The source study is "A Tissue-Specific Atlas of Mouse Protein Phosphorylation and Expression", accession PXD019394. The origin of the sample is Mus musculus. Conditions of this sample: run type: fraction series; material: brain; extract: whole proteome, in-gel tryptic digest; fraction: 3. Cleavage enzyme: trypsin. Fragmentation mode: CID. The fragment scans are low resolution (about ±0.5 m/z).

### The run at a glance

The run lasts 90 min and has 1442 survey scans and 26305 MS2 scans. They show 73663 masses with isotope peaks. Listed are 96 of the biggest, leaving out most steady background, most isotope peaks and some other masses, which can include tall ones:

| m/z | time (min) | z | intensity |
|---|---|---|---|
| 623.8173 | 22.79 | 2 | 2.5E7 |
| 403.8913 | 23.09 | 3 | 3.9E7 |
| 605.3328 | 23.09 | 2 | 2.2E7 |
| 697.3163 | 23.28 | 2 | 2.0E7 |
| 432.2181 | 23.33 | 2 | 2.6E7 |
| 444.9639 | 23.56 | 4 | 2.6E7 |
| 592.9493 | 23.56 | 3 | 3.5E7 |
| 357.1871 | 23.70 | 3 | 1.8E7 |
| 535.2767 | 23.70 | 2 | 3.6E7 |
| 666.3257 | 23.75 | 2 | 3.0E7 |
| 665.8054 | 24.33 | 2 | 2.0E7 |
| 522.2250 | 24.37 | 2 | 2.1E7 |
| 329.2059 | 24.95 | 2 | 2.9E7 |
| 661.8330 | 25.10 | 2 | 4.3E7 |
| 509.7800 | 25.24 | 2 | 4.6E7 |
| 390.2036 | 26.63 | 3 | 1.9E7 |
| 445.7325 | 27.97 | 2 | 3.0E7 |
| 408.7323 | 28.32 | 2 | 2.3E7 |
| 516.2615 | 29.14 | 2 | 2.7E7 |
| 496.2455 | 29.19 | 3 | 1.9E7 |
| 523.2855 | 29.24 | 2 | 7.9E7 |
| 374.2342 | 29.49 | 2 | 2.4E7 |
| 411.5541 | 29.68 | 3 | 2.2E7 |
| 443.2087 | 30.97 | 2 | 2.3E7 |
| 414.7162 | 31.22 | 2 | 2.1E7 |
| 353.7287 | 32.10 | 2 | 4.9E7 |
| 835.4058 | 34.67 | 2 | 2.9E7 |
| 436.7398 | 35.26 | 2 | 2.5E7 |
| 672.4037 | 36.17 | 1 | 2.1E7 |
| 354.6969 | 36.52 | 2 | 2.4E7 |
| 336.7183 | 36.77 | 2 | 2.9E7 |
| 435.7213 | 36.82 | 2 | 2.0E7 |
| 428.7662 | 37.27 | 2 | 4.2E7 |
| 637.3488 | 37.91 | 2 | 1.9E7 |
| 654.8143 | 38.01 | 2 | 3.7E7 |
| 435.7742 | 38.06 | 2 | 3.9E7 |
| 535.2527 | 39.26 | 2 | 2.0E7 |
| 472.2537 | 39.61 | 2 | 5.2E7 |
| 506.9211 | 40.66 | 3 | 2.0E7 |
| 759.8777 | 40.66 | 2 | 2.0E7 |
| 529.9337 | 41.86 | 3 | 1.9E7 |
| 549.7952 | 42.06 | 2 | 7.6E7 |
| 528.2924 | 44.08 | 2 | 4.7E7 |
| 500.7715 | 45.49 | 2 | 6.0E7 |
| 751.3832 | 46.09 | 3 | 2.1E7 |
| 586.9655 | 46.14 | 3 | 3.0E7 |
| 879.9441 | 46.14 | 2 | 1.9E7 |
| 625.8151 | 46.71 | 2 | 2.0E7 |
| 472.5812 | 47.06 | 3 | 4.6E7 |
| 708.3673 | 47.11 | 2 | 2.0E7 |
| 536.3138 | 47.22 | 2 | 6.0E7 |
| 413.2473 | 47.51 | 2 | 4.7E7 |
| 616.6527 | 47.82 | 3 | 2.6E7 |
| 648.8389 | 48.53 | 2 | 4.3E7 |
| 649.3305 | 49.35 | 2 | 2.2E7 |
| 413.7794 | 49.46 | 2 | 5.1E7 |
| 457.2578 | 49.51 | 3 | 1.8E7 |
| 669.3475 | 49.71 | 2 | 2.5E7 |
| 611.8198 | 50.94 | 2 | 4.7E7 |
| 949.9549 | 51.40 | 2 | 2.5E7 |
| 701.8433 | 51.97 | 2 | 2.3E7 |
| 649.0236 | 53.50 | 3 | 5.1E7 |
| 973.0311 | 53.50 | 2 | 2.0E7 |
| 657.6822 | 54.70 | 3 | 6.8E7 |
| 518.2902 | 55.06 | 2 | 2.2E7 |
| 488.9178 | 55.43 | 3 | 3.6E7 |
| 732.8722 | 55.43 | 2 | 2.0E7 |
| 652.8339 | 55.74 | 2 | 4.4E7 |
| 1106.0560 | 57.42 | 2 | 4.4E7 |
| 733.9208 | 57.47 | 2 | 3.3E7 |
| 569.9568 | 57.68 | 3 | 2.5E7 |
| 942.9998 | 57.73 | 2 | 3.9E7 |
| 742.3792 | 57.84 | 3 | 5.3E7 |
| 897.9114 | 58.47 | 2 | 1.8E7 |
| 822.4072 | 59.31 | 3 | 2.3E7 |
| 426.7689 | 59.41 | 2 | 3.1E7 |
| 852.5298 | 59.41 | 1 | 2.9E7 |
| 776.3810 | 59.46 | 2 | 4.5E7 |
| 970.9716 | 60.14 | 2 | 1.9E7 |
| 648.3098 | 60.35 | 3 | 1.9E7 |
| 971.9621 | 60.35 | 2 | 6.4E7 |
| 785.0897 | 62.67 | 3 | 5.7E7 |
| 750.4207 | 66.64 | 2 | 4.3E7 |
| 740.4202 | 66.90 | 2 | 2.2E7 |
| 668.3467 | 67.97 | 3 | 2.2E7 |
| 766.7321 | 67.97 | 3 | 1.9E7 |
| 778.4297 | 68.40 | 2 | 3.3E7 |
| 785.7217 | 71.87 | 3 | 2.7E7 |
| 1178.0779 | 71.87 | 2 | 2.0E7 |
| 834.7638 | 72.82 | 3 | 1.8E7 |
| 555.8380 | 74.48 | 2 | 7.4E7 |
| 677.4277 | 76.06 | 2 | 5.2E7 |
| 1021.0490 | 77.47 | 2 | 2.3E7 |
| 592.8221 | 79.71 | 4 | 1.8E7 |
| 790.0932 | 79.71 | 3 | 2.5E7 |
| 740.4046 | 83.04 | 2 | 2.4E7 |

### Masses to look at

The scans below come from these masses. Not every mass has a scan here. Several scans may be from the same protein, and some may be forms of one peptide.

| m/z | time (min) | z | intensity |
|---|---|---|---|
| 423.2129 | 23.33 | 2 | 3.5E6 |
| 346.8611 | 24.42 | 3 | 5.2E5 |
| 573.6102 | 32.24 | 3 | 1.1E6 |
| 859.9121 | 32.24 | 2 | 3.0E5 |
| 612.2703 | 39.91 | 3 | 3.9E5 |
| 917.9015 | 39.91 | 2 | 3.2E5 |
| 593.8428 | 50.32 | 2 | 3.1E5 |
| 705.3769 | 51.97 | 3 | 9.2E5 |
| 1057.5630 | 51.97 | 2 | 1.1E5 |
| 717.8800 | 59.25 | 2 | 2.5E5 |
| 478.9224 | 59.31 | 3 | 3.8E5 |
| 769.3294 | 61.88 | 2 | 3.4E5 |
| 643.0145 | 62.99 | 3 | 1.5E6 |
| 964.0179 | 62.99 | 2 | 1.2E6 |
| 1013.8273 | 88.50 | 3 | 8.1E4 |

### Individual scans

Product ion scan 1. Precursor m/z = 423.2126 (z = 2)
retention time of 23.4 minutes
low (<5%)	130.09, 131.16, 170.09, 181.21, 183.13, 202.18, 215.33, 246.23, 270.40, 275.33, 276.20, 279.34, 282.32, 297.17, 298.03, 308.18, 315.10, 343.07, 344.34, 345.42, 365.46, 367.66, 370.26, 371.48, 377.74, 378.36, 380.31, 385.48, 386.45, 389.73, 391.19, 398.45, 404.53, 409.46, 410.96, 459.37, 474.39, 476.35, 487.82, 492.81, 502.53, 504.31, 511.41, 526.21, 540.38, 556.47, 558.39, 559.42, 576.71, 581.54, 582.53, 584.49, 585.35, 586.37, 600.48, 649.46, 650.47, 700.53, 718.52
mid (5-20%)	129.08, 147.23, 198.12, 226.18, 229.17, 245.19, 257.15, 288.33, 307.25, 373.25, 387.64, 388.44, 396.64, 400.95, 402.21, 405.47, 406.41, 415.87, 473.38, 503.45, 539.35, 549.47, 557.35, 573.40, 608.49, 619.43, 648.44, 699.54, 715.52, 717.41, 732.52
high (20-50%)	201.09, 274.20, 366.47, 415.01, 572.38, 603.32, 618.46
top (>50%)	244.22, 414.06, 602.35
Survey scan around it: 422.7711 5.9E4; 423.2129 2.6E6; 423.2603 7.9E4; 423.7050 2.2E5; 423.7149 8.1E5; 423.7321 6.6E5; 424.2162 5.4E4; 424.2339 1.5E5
Potential peptides:
#1 LC(cam)VNDPK (90%)
Peak assignments: y1 at 147.23 | y2 at 244.22 | b2 at 274.20 | b3 at 373.25 | p-H2O²⁺ at 414.06 | y4 at 473.38 | y4 M+1 at 474.39 | y5 at 572.38 | y5 M+1 at 573.40 | b5-NH3 at 585.35 | b5 at 602.35 | b5 M+1 at 603.32

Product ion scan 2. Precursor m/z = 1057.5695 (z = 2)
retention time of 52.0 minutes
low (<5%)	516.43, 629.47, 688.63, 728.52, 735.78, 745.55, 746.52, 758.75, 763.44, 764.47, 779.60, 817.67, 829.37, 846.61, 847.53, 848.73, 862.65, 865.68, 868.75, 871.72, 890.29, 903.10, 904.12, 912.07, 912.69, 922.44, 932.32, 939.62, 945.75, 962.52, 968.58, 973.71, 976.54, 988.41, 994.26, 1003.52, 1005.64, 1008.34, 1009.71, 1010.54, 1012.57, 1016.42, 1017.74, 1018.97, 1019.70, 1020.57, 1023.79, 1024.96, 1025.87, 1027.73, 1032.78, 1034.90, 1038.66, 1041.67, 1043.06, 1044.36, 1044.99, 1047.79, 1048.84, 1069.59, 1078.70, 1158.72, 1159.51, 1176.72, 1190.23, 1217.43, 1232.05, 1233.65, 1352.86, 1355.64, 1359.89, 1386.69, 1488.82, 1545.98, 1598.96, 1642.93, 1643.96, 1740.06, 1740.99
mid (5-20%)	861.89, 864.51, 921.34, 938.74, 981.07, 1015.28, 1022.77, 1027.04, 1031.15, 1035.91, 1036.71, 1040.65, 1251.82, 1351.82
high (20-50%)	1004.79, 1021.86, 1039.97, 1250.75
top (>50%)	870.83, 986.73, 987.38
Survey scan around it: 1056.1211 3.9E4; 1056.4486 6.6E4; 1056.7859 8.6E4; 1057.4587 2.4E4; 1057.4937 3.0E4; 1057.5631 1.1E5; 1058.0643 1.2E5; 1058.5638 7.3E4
Potential peptides:
#1 C(cam)LTPPGHTPGSAPIVININR (90%)
Peak assignments: y4 at 516.43 | y5 at 629.47 | b7 at 763.44 | b7 M+1 at 764.47 | b8-H2O at 846.61 | b8 at 864.51 | b8 M+1 at 865.68 | y17²⁺ at 870.83 | y18²⁺ at 921.34 | y8 at 938.74 | y8 M+1 at 939.62 | y9 at 1009.71 | y9 M+1 at 1010.54 | y10-H2O at 1078.70 | b12 at 1176.72 | y12 at 1250.75 | y12 M+1 at 1251.82 | y13 at 1351.82 | y13 M+1 at 1352.86 | y14 at 1488.82 | b16 at 1598.96 | y16 at 1642.93 | y16 M+1 at 1643.96 | y17 at 1740.06 | y17 M+1 at 1740.99

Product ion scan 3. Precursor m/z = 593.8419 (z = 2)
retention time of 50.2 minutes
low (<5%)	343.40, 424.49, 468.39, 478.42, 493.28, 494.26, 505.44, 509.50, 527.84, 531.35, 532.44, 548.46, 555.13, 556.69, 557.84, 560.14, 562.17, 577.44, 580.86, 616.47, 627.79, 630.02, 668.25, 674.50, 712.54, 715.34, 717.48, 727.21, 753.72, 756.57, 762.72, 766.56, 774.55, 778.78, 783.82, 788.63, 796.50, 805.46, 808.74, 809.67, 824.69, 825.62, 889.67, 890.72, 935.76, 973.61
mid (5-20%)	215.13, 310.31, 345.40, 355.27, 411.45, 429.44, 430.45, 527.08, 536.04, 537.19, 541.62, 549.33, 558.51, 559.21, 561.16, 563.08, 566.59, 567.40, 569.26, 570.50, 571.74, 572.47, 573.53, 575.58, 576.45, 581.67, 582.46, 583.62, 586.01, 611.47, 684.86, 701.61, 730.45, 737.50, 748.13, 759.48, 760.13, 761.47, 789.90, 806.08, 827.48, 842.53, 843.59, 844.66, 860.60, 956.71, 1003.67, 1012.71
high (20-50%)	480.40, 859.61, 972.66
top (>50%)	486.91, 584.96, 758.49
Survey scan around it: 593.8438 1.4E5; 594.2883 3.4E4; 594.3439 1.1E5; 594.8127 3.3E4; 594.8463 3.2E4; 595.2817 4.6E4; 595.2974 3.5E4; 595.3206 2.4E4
Potential peptides:
#1 LTITGENLGLR (99%)
Peak assignments: b3-H2O at 310.31 | y3 at 345.40 | b4-H2O at 411.45 | b4 at 429.44 | b5-H2O at 468.39 | y9²⁺ at 486.91 | y5 at 572.47 | p-H2O²⁺ at 584.96 | y6 at 701.61 | b7-NH3 at 712.54 | y7 at 758.49 | y7 M+1 at 759.48 | b8 at 842.53 | b8 M+1 at 843.59 | y8 at 859.61 | y8 M+1 at 860.60 | y9 at 972.66 | y9 M+1 at 973.61 | b10 at 1012.71

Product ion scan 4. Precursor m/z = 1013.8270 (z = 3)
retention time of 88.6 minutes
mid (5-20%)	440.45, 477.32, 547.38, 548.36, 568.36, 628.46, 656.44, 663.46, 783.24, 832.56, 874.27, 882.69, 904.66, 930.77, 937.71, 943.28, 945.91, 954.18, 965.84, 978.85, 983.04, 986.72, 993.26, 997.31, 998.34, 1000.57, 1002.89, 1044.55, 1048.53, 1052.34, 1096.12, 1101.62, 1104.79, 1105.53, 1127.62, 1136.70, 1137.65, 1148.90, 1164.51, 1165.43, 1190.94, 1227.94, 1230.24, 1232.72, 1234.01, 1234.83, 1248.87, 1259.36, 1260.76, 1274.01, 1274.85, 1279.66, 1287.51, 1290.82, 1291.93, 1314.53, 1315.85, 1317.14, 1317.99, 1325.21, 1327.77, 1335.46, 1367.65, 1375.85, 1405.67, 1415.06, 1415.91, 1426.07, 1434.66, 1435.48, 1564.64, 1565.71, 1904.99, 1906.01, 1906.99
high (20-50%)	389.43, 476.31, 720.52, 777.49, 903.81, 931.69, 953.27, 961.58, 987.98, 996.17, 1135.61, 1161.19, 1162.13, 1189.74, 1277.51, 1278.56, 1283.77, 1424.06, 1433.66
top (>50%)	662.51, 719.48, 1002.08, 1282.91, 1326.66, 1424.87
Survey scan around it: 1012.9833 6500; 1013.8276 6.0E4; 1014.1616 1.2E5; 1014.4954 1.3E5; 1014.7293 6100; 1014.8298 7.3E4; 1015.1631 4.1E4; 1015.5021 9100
Potential peptides:
#1 VLC(cam)SPVESEYISAEQIVC(pam)EIGDASTLR (90%)
Peak assignments: y3 at 389.43 | y4 at 476.31 | y4 M+1 at 477.32 | y5 at 547.38 | y10²⁺ at 568.36 | a6 at 628.46 | b6 at 656.44 | y6 at 662.51 | y6 M+1 at 663.46 | y7 at 719.48 | y7 M+1 at 720.52 | b14²⁺ at 783.24 | y8 at 832.56 | b16²⁺ at 903.81 | b17²⁺ at 953.27 | y9 at 961.58 | b19²⁺ at 1104.79 | y10 at 1135.61 | y10 M+1 at 1136.70 | b20²⁺ at 1161.19 | b10 at 1164.51 | b21²⁺ at 1189.74 | y11 at 1234.83 | b23²⁺ at 1282.91 | y23²⁺ at 1290.82 | b24-H2O²⁺ at 1317.14 | b17 at 1904.99

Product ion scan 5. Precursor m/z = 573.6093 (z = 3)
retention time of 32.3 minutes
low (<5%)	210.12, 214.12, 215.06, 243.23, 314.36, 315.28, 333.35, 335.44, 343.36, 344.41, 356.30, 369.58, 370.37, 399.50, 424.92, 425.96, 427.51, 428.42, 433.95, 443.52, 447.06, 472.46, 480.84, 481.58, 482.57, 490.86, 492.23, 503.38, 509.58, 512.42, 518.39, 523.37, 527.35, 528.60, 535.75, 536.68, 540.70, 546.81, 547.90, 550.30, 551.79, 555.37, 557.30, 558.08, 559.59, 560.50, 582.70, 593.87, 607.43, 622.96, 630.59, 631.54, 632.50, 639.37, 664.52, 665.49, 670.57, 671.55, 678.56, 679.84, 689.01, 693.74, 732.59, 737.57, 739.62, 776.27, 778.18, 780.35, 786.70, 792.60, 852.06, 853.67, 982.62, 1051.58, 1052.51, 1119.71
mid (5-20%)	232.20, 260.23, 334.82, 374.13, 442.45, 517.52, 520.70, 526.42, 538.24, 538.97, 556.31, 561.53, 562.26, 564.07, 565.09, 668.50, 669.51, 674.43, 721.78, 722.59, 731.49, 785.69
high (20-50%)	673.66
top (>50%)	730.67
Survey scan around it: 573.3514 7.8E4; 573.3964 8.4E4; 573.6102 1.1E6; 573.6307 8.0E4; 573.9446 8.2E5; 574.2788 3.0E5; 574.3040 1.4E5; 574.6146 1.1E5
Potential peptides:
#1 C(cam)VNPEHENAPEVPVK (99%)
Peak assignments: a2 at 232.20 | b2 at 260.23 | y6²⁺ at 334.82 | y3 at 343.36 | y4 at 442.45 | y4 M+1 at 443.52 | b8²⁺ at 490.86 | b9-H2O²⁺ at 517.52 | y14³⁺ at 520.70 | b9²⁺ at 526.42 | y10²⁺ at 560.50 | b11²⁺ at 639.37 | y6 at 668.50 | y6 M+1 at 669.51 | y12²⁺ at 673.66 | y13²⁺ at 730.67 | y7 at 739.62 | y8 at 853.67 | b9 at 1051.58 | b9 M+1 at 1052.51

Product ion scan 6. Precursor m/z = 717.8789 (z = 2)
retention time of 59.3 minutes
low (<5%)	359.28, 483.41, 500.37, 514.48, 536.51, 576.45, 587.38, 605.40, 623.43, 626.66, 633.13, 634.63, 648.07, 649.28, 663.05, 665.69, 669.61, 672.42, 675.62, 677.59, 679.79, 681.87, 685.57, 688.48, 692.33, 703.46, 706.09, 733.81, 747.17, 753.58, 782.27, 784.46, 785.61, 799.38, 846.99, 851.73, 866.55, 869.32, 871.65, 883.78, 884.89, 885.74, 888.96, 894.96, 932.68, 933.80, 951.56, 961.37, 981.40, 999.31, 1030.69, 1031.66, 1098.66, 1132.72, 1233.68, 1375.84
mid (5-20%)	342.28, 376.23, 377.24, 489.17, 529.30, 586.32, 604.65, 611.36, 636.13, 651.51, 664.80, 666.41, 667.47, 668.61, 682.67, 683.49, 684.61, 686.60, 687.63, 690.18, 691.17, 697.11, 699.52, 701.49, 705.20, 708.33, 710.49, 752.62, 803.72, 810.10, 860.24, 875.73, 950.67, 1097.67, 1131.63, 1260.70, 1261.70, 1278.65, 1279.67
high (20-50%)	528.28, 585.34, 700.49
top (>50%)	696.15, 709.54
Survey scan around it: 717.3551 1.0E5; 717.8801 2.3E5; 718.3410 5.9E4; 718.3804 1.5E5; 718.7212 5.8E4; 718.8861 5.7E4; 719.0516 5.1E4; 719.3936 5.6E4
Potential peptides:
#1 RFTFVTPTFYR (99%)
Peak assignments: b5 at 651.51 | y5-NH3 at 666.41 | b6 at 752.62 | b6 M+1 at 753.58 | y6 at 784.46 | y7-NH3 at 866.55 | b8-H2O at 932.68 | b8 at 950.67 | y8 at 1030.69 | b9 at 1097.67 | b9 M+1 at 1098.66 | y9 at 1131.63 | y9 M+1 at 1132.72 | y10-NH3 at 1261.70 | y10 at 1278.65 | y10 M+1 at 1279.67

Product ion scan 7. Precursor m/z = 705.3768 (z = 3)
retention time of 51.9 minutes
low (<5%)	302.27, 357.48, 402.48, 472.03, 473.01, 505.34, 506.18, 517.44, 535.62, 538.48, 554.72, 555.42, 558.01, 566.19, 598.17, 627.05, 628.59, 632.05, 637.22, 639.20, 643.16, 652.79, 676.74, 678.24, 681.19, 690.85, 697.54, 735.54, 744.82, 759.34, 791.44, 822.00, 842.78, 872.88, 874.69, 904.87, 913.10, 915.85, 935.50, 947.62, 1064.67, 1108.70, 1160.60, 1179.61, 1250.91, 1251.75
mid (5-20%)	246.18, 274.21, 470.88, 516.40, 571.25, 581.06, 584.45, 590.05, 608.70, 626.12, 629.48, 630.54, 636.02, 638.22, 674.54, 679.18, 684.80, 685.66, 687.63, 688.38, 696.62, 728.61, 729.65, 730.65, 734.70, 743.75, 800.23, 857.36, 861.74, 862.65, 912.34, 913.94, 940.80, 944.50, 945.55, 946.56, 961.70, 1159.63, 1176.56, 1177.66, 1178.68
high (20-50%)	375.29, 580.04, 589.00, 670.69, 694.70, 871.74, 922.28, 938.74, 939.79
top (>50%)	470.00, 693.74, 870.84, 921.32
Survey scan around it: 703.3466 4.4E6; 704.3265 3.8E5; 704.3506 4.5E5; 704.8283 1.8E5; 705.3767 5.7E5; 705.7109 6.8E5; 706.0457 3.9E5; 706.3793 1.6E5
The same neutral mass as scan 2, at another charge and at about the same time. Shared peaks include scan 2's b12, y4, y5, y8, y12, y17²⁺ and y18²⁺.
Potential peptides:
#1 C(cam)LTPPGHTPGSAPIVININR (99%)
Peak assignments: b2 at 274.21 | b3 at 375.29 | y3 at 402.48 | y8²⁺ at 470.00 | y4 at 516.40 | y4 M+1 at 517.44 | b12-H2O²⁺ at 580.04 | b12²⁺ at 589.00 | y12²⁺ at 626.12 | y5 at 629.48 | y5 M+1 at 630.54 | b14²⁺ at 693.74 | y6 at 728.61 | y6 M+1 at 729.65 | b15-H2O²⁺ at 734.70 | b15²⁺ at 743.75 | b16²⁺ at 800.23 | y17-H2O²⁺ at 861.74 | y17²⁺ at 870.84 | y18²⁺ at 921.32 | y8 at 938.74 | y8 M+1 at 939.79 | b12 at 1176.56 | b12 M+1 at 1177.66 | y12 at 1250.91

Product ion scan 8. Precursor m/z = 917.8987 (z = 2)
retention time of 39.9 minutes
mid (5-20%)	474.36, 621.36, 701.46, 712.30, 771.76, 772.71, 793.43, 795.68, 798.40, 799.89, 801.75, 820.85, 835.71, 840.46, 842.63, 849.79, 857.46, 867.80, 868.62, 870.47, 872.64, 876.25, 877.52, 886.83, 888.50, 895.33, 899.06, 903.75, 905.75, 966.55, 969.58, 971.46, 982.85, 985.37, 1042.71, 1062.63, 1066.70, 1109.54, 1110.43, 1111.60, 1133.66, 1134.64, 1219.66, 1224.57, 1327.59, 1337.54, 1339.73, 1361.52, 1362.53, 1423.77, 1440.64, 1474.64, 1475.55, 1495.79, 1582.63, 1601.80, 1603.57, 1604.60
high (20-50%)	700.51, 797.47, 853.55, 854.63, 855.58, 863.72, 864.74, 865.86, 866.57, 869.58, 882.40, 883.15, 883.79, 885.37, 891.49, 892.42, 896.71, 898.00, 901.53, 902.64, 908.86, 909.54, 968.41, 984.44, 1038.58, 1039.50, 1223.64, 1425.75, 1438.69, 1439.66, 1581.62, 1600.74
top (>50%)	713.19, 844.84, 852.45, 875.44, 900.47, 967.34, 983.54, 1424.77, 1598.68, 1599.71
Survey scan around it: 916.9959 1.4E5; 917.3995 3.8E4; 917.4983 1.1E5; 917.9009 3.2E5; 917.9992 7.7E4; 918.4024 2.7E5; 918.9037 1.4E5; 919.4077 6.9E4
Potential peptides:
#1 HVC(cam)TNNAADC(cam)AFLEGR (99%)
Peak assignments: y4 at 474.36 | y5 at 621.36 | b7 at 797.47 | b7 M+1 at 798.40 | y14²⁺ at 799.89 | a8 or y15-H2O²⁺ at 840.46 | y7 at 852.45 | y7 M+1 at 853.55 | p-H2O²⁺ at 908.86 | y8 at 967.34 | y8 M+1 at 968.41 | b9 at 983.54 | b9 M+1 at 984.44 | y9 at 1038.58 | y9 M+1 at 1039.50 | y10 at 1109.54 | y10 M+1 at 1110.43 | y11 at 1223.64 | y11 M+1 at 1224.57 | y12 at 1337.54 | b12 at 1361.52 | b12 M+1 at 1362.53 | y13 at 1438.69 | y13 M+1 at 1439.66 | b13 at 1474.64 | y14 at 1598.68 | y14 M+1 at 1599.71

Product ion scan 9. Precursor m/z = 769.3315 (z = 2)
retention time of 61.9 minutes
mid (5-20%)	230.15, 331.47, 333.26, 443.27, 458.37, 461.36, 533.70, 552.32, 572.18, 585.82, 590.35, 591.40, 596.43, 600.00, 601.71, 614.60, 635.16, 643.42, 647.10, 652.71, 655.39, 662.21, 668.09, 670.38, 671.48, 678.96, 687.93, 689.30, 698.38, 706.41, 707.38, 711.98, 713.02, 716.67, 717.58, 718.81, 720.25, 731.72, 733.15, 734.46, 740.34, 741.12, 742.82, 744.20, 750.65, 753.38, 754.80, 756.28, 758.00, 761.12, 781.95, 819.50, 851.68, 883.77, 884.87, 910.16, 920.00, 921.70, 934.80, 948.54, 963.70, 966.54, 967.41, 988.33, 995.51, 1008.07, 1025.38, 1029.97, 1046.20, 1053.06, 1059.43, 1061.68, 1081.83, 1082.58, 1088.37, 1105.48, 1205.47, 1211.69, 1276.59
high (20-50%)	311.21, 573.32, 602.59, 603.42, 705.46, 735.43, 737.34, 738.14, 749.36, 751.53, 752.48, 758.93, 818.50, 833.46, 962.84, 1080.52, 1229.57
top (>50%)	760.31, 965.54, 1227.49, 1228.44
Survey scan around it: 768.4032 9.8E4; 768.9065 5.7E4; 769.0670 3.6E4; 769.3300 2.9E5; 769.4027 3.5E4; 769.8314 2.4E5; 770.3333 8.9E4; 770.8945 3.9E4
Potential peptides:
#1 YM(ox)FDFLDEQADK (99%)
Peak assignments: b2 at 311.21 | y3 at 333.26 | y4-H2O at 443.27 | b3 at 458.37 | y4 at 461.36 | b4 at 573.32 | y5 at 590.35 | y10²⁺ at 614.60 | y11²⁺ at 687.93 | y6 at 705.46 | y6 M+1 at 706.41 | b5 at 720.25 | p-H2O²⁺ at 760.31 | y7 at 818.50 | y7 M+1 at 819.50 | b6 at 833.46 | b7 or y8-NH3 at 948.54 | y8 at 965.54 | y8 M+1 at 966.54 | b8-H2O at 1059.43 | y9 at 1080.52 | b9 at 1205.47 | y10 at 1227.49 | y10 M+1 at 1228.44 | b10 at 1276.59

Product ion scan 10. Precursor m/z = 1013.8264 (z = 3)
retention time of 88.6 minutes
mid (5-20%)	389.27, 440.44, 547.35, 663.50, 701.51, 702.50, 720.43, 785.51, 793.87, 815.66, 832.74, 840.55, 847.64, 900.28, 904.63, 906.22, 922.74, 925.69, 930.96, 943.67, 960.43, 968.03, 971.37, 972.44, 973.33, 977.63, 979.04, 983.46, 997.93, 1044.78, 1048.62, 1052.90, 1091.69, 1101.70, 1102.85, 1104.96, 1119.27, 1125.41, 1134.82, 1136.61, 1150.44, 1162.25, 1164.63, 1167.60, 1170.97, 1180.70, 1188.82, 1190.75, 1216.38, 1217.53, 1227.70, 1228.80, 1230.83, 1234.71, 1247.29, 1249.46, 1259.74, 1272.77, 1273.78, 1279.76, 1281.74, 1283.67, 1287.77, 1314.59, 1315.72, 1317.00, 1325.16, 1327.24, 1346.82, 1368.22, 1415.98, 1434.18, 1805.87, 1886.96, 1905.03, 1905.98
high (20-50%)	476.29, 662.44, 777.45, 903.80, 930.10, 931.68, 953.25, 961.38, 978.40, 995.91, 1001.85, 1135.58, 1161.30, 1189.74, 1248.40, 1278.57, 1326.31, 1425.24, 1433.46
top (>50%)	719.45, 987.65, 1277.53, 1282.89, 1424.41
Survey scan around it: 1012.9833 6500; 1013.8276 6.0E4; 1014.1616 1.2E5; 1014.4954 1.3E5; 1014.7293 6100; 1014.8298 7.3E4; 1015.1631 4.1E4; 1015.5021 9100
The same precursor as scan 4 and at about the same time. Shared peaks include that scan's y3, y4, y5, y6, y7, y9, y10 and y11.
Potential peptides:
#1 VLC(cam)SPVESEYISAEQIVC(pam)EIGDASTLR (90%)
Peak assignments: y3 at 389.27 | y4 at 476.29 | y5 at 547.35 | y6 at 662.44 | y6 M+1 at 663.50 | y7 at 719.45 | y7 M+1 at 720.43 | b7 at 785.51 | b16²⁺ at 903.80 | b17²⁺ at 953.25 | y9 at 961.38 | b9-H2O at 983.46 | y10 at 1135.58 | y10 M+1 at 1136.61 | b20²⁺ at 1161.30 | b10 at 1164.63 | b21-H2O²⁺ at 1180.70 | b21²⁺ at 1189.74 | y11 at 1234.71 | b22²⁺ at 1247.29 | b11 at 1277.53 | b11 M+1 at 1278.57 | b23²⁺ at 1282.89 | b24²⁺ at 1326.31 | b26-H2O²⁺ at 1424.41 | b26²⁺ at 1433.46 | b16 at 1805.87 | b17 at 1905.03 | b17 M+1 at 1905.98

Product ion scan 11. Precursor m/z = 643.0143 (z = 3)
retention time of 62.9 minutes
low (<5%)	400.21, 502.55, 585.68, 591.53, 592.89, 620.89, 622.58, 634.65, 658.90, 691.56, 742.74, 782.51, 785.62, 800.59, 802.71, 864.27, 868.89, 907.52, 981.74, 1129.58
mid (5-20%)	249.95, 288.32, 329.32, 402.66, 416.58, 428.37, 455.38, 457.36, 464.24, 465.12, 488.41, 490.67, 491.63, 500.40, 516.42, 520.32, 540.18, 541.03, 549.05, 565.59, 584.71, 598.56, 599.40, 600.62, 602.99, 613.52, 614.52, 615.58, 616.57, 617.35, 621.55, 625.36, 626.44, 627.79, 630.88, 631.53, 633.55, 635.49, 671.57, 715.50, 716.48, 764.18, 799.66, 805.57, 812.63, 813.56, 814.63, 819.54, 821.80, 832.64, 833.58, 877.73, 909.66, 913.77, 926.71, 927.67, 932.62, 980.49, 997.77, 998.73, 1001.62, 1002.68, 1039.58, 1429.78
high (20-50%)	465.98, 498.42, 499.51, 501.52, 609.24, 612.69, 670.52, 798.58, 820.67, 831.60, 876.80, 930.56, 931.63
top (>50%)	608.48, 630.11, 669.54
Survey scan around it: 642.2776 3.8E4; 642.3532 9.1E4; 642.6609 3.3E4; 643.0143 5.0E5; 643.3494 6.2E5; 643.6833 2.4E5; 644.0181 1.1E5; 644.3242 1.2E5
Potential peptides:
#1 PALAYESVVAQEGNPILR (99%)
Peak assignments: y2 at 288.32 | b8²⁺ at 416.58 | b9²⁺ at 465.98 | a5 at 488.41 | y4 at 498.42 | b10²⁺ at 501.52 | b5 at 516.42 | y10²⁺ at 549.05 | b11²⁺ at 565.59 | y11²⁺ at 598.56 | b12²⁺ at 630.11 | y6 at 669.54 | y6 M+1 at 670.52 | b14²⁺ at 715.50 | b15²⁺ at 764.18 | y7 at 798.58 | y7 M+1 at 799.66 | b8-H2O at 813.56 | b8-H2O M+1 at 814.63 | b16²⁺ at 820.67 | b8 at 831.60 | b8 M+1 at 832.64 | y8 at 926.71 | y8 M+1 at 927.67 | b9 at 930.56 | b9 M+1 at 931.63 | y9 at 997.77 | b10 at 1001.62 | b10 M+1 at 1002.68 | b14 at 1429.78

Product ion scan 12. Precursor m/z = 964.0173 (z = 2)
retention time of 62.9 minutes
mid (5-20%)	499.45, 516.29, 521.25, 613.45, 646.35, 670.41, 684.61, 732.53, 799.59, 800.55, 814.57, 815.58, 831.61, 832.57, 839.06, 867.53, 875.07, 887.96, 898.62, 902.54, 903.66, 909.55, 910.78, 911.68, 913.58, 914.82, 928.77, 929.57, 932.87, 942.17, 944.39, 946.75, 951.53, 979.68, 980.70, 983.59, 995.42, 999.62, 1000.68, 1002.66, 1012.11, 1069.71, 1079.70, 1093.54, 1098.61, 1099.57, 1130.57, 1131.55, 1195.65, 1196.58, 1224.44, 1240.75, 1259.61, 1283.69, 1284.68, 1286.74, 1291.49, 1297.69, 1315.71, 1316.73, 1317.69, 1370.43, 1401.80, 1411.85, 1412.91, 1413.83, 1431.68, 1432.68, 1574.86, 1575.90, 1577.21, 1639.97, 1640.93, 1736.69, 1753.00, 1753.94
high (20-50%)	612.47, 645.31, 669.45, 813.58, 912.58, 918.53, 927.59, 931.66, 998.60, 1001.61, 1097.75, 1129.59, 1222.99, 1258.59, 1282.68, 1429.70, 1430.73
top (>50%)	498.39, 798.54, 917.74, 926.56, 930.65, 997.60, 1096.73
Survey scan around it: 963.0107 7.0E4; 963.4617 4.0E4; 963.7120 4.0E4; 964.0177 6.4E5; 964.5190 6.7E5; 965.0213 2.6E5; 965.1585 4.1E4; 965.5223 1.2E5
Same neutral mass as scan 11, at another charge and at about the same time. Recurring here: that scan's b9, b10, b14, y4, y6, y7, y8 and y9.
Potential peptides:
#1 PALAYESVVAQEGNPILR (98%)
Peak assignments: y4 at 498.39 | b5 at 516.29 | y5 at 612.47 | y5 M+1 at 613.45 | b6 at 645.31 | b6 M+1 at 646.35 | y6 at 669.45 | y6 M+1 at 670.41 | b7 at 732.53 | y7 at 798.54 | y7 M+1 at 799.59 | b8 at 831.61 | b8 M+1 at 832.57 | a9 at 902.54 | y8-NH3 at 909.55 | b9-H2O at 912.58 | b9-H2O M+1 at 913.58 | y8 at 926.56 | y8 M+1 at 927.59 | b9 at 930.65 | b9 M+1 at 931.66 | y9-H2O at 979.68 | b10-H2O at 983.59 | y9 at 997.60 | y9 M+1 at 998.60 | b10 at 1001.61 | b10 M+1 at 1002.66 | y10-NH3 at 1079.70 | y10 at 1096.73 | y10 M+1 at 1097.75 | b11 at 1129.59 | b11 M+1 at 1130.57 | y11 at 1195.65 | y11 M+1 at 1196.58 | b12-H2O at 1240.75 | b12 at 1258.59 | b12 M+1 at 1259.61 | y12 at 1282.68 | y12 M+1 at 1283.69 | b13-H2O at 1297.69 | b13 at 1315.71 | b13 M+1 at 1316.73 | a14 at 1401.80 | y13 at 1411.85 | b14 at 1429.70 | b14 M+1 at 1430.73 | y14 at 1574.86 | b16 at 1639.97 | b16 M+1 at 1640.93 | b17 at 1753.00 | b17 M+1 at 1753.94

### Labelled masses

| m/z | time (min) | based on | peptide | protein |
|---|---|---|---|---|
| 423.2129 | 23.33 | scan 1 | LC(cam)VNDPK | Plxna1 |
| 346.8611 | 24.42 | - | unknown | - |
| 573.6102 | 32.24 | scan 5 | C(cam)VNPEHENAPEVPVK | Plxna1 |
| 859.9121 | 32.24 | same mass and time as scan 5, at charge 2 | C(cam)VNPEHENAPEVPVK | Plxna1 |
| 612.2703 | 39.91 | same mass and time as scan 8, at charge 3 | HVC(cam)TNNAADC(cam)AFLEGR | Plxna1 |
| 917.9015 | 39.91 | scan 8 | HVC(cam)TNNAADC(cam)AFLEGR | Plxna1 |
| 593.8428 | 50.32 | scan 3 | LTITGENLGLR | Plxna1 |
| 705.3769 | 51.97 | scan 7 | C(cam)LTPPGHTPGSAPIVININR | Plxna1 |
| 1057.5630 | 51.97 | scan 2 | C(cam)LTPPGHTPGSAPIVININR | Plxna1 |
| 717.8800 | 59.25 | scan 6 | RFTFVTPTFYR | Plxna1 |
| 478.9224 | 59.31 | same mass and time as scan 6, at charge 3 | RFTFVTPTFYR | Plxna1 |
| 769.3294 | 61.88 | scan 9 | YM(ox)FDFLDEQADK | Plxna1 (or a close relative) |
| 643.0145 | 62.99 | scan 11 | PALAYESVVAQEGNPILR | Plxna1 |
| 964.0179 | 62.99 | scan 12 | PALAYESVVAQEGNPILR | Plxna1 |
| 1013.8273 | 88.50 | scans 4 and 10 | VLC(cam)SPVESEYISAEQIVC(pam)EIGDASTLR | Plxna1 |

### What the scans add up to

- Scans 1, 2, 3, 4, 5, 6, 7, 8, 9, 10, 11 and 12: 9 peptides of Plexin-A1 (Plxna1, P70206). These scans cover residues 283-289, 469-486, 682-697, 880-890, 903-929, 953-963, 1011-1030, 1505-1519 and 1715-1726 of its 1894 residues. 1 of the peptides could also come from a close relative.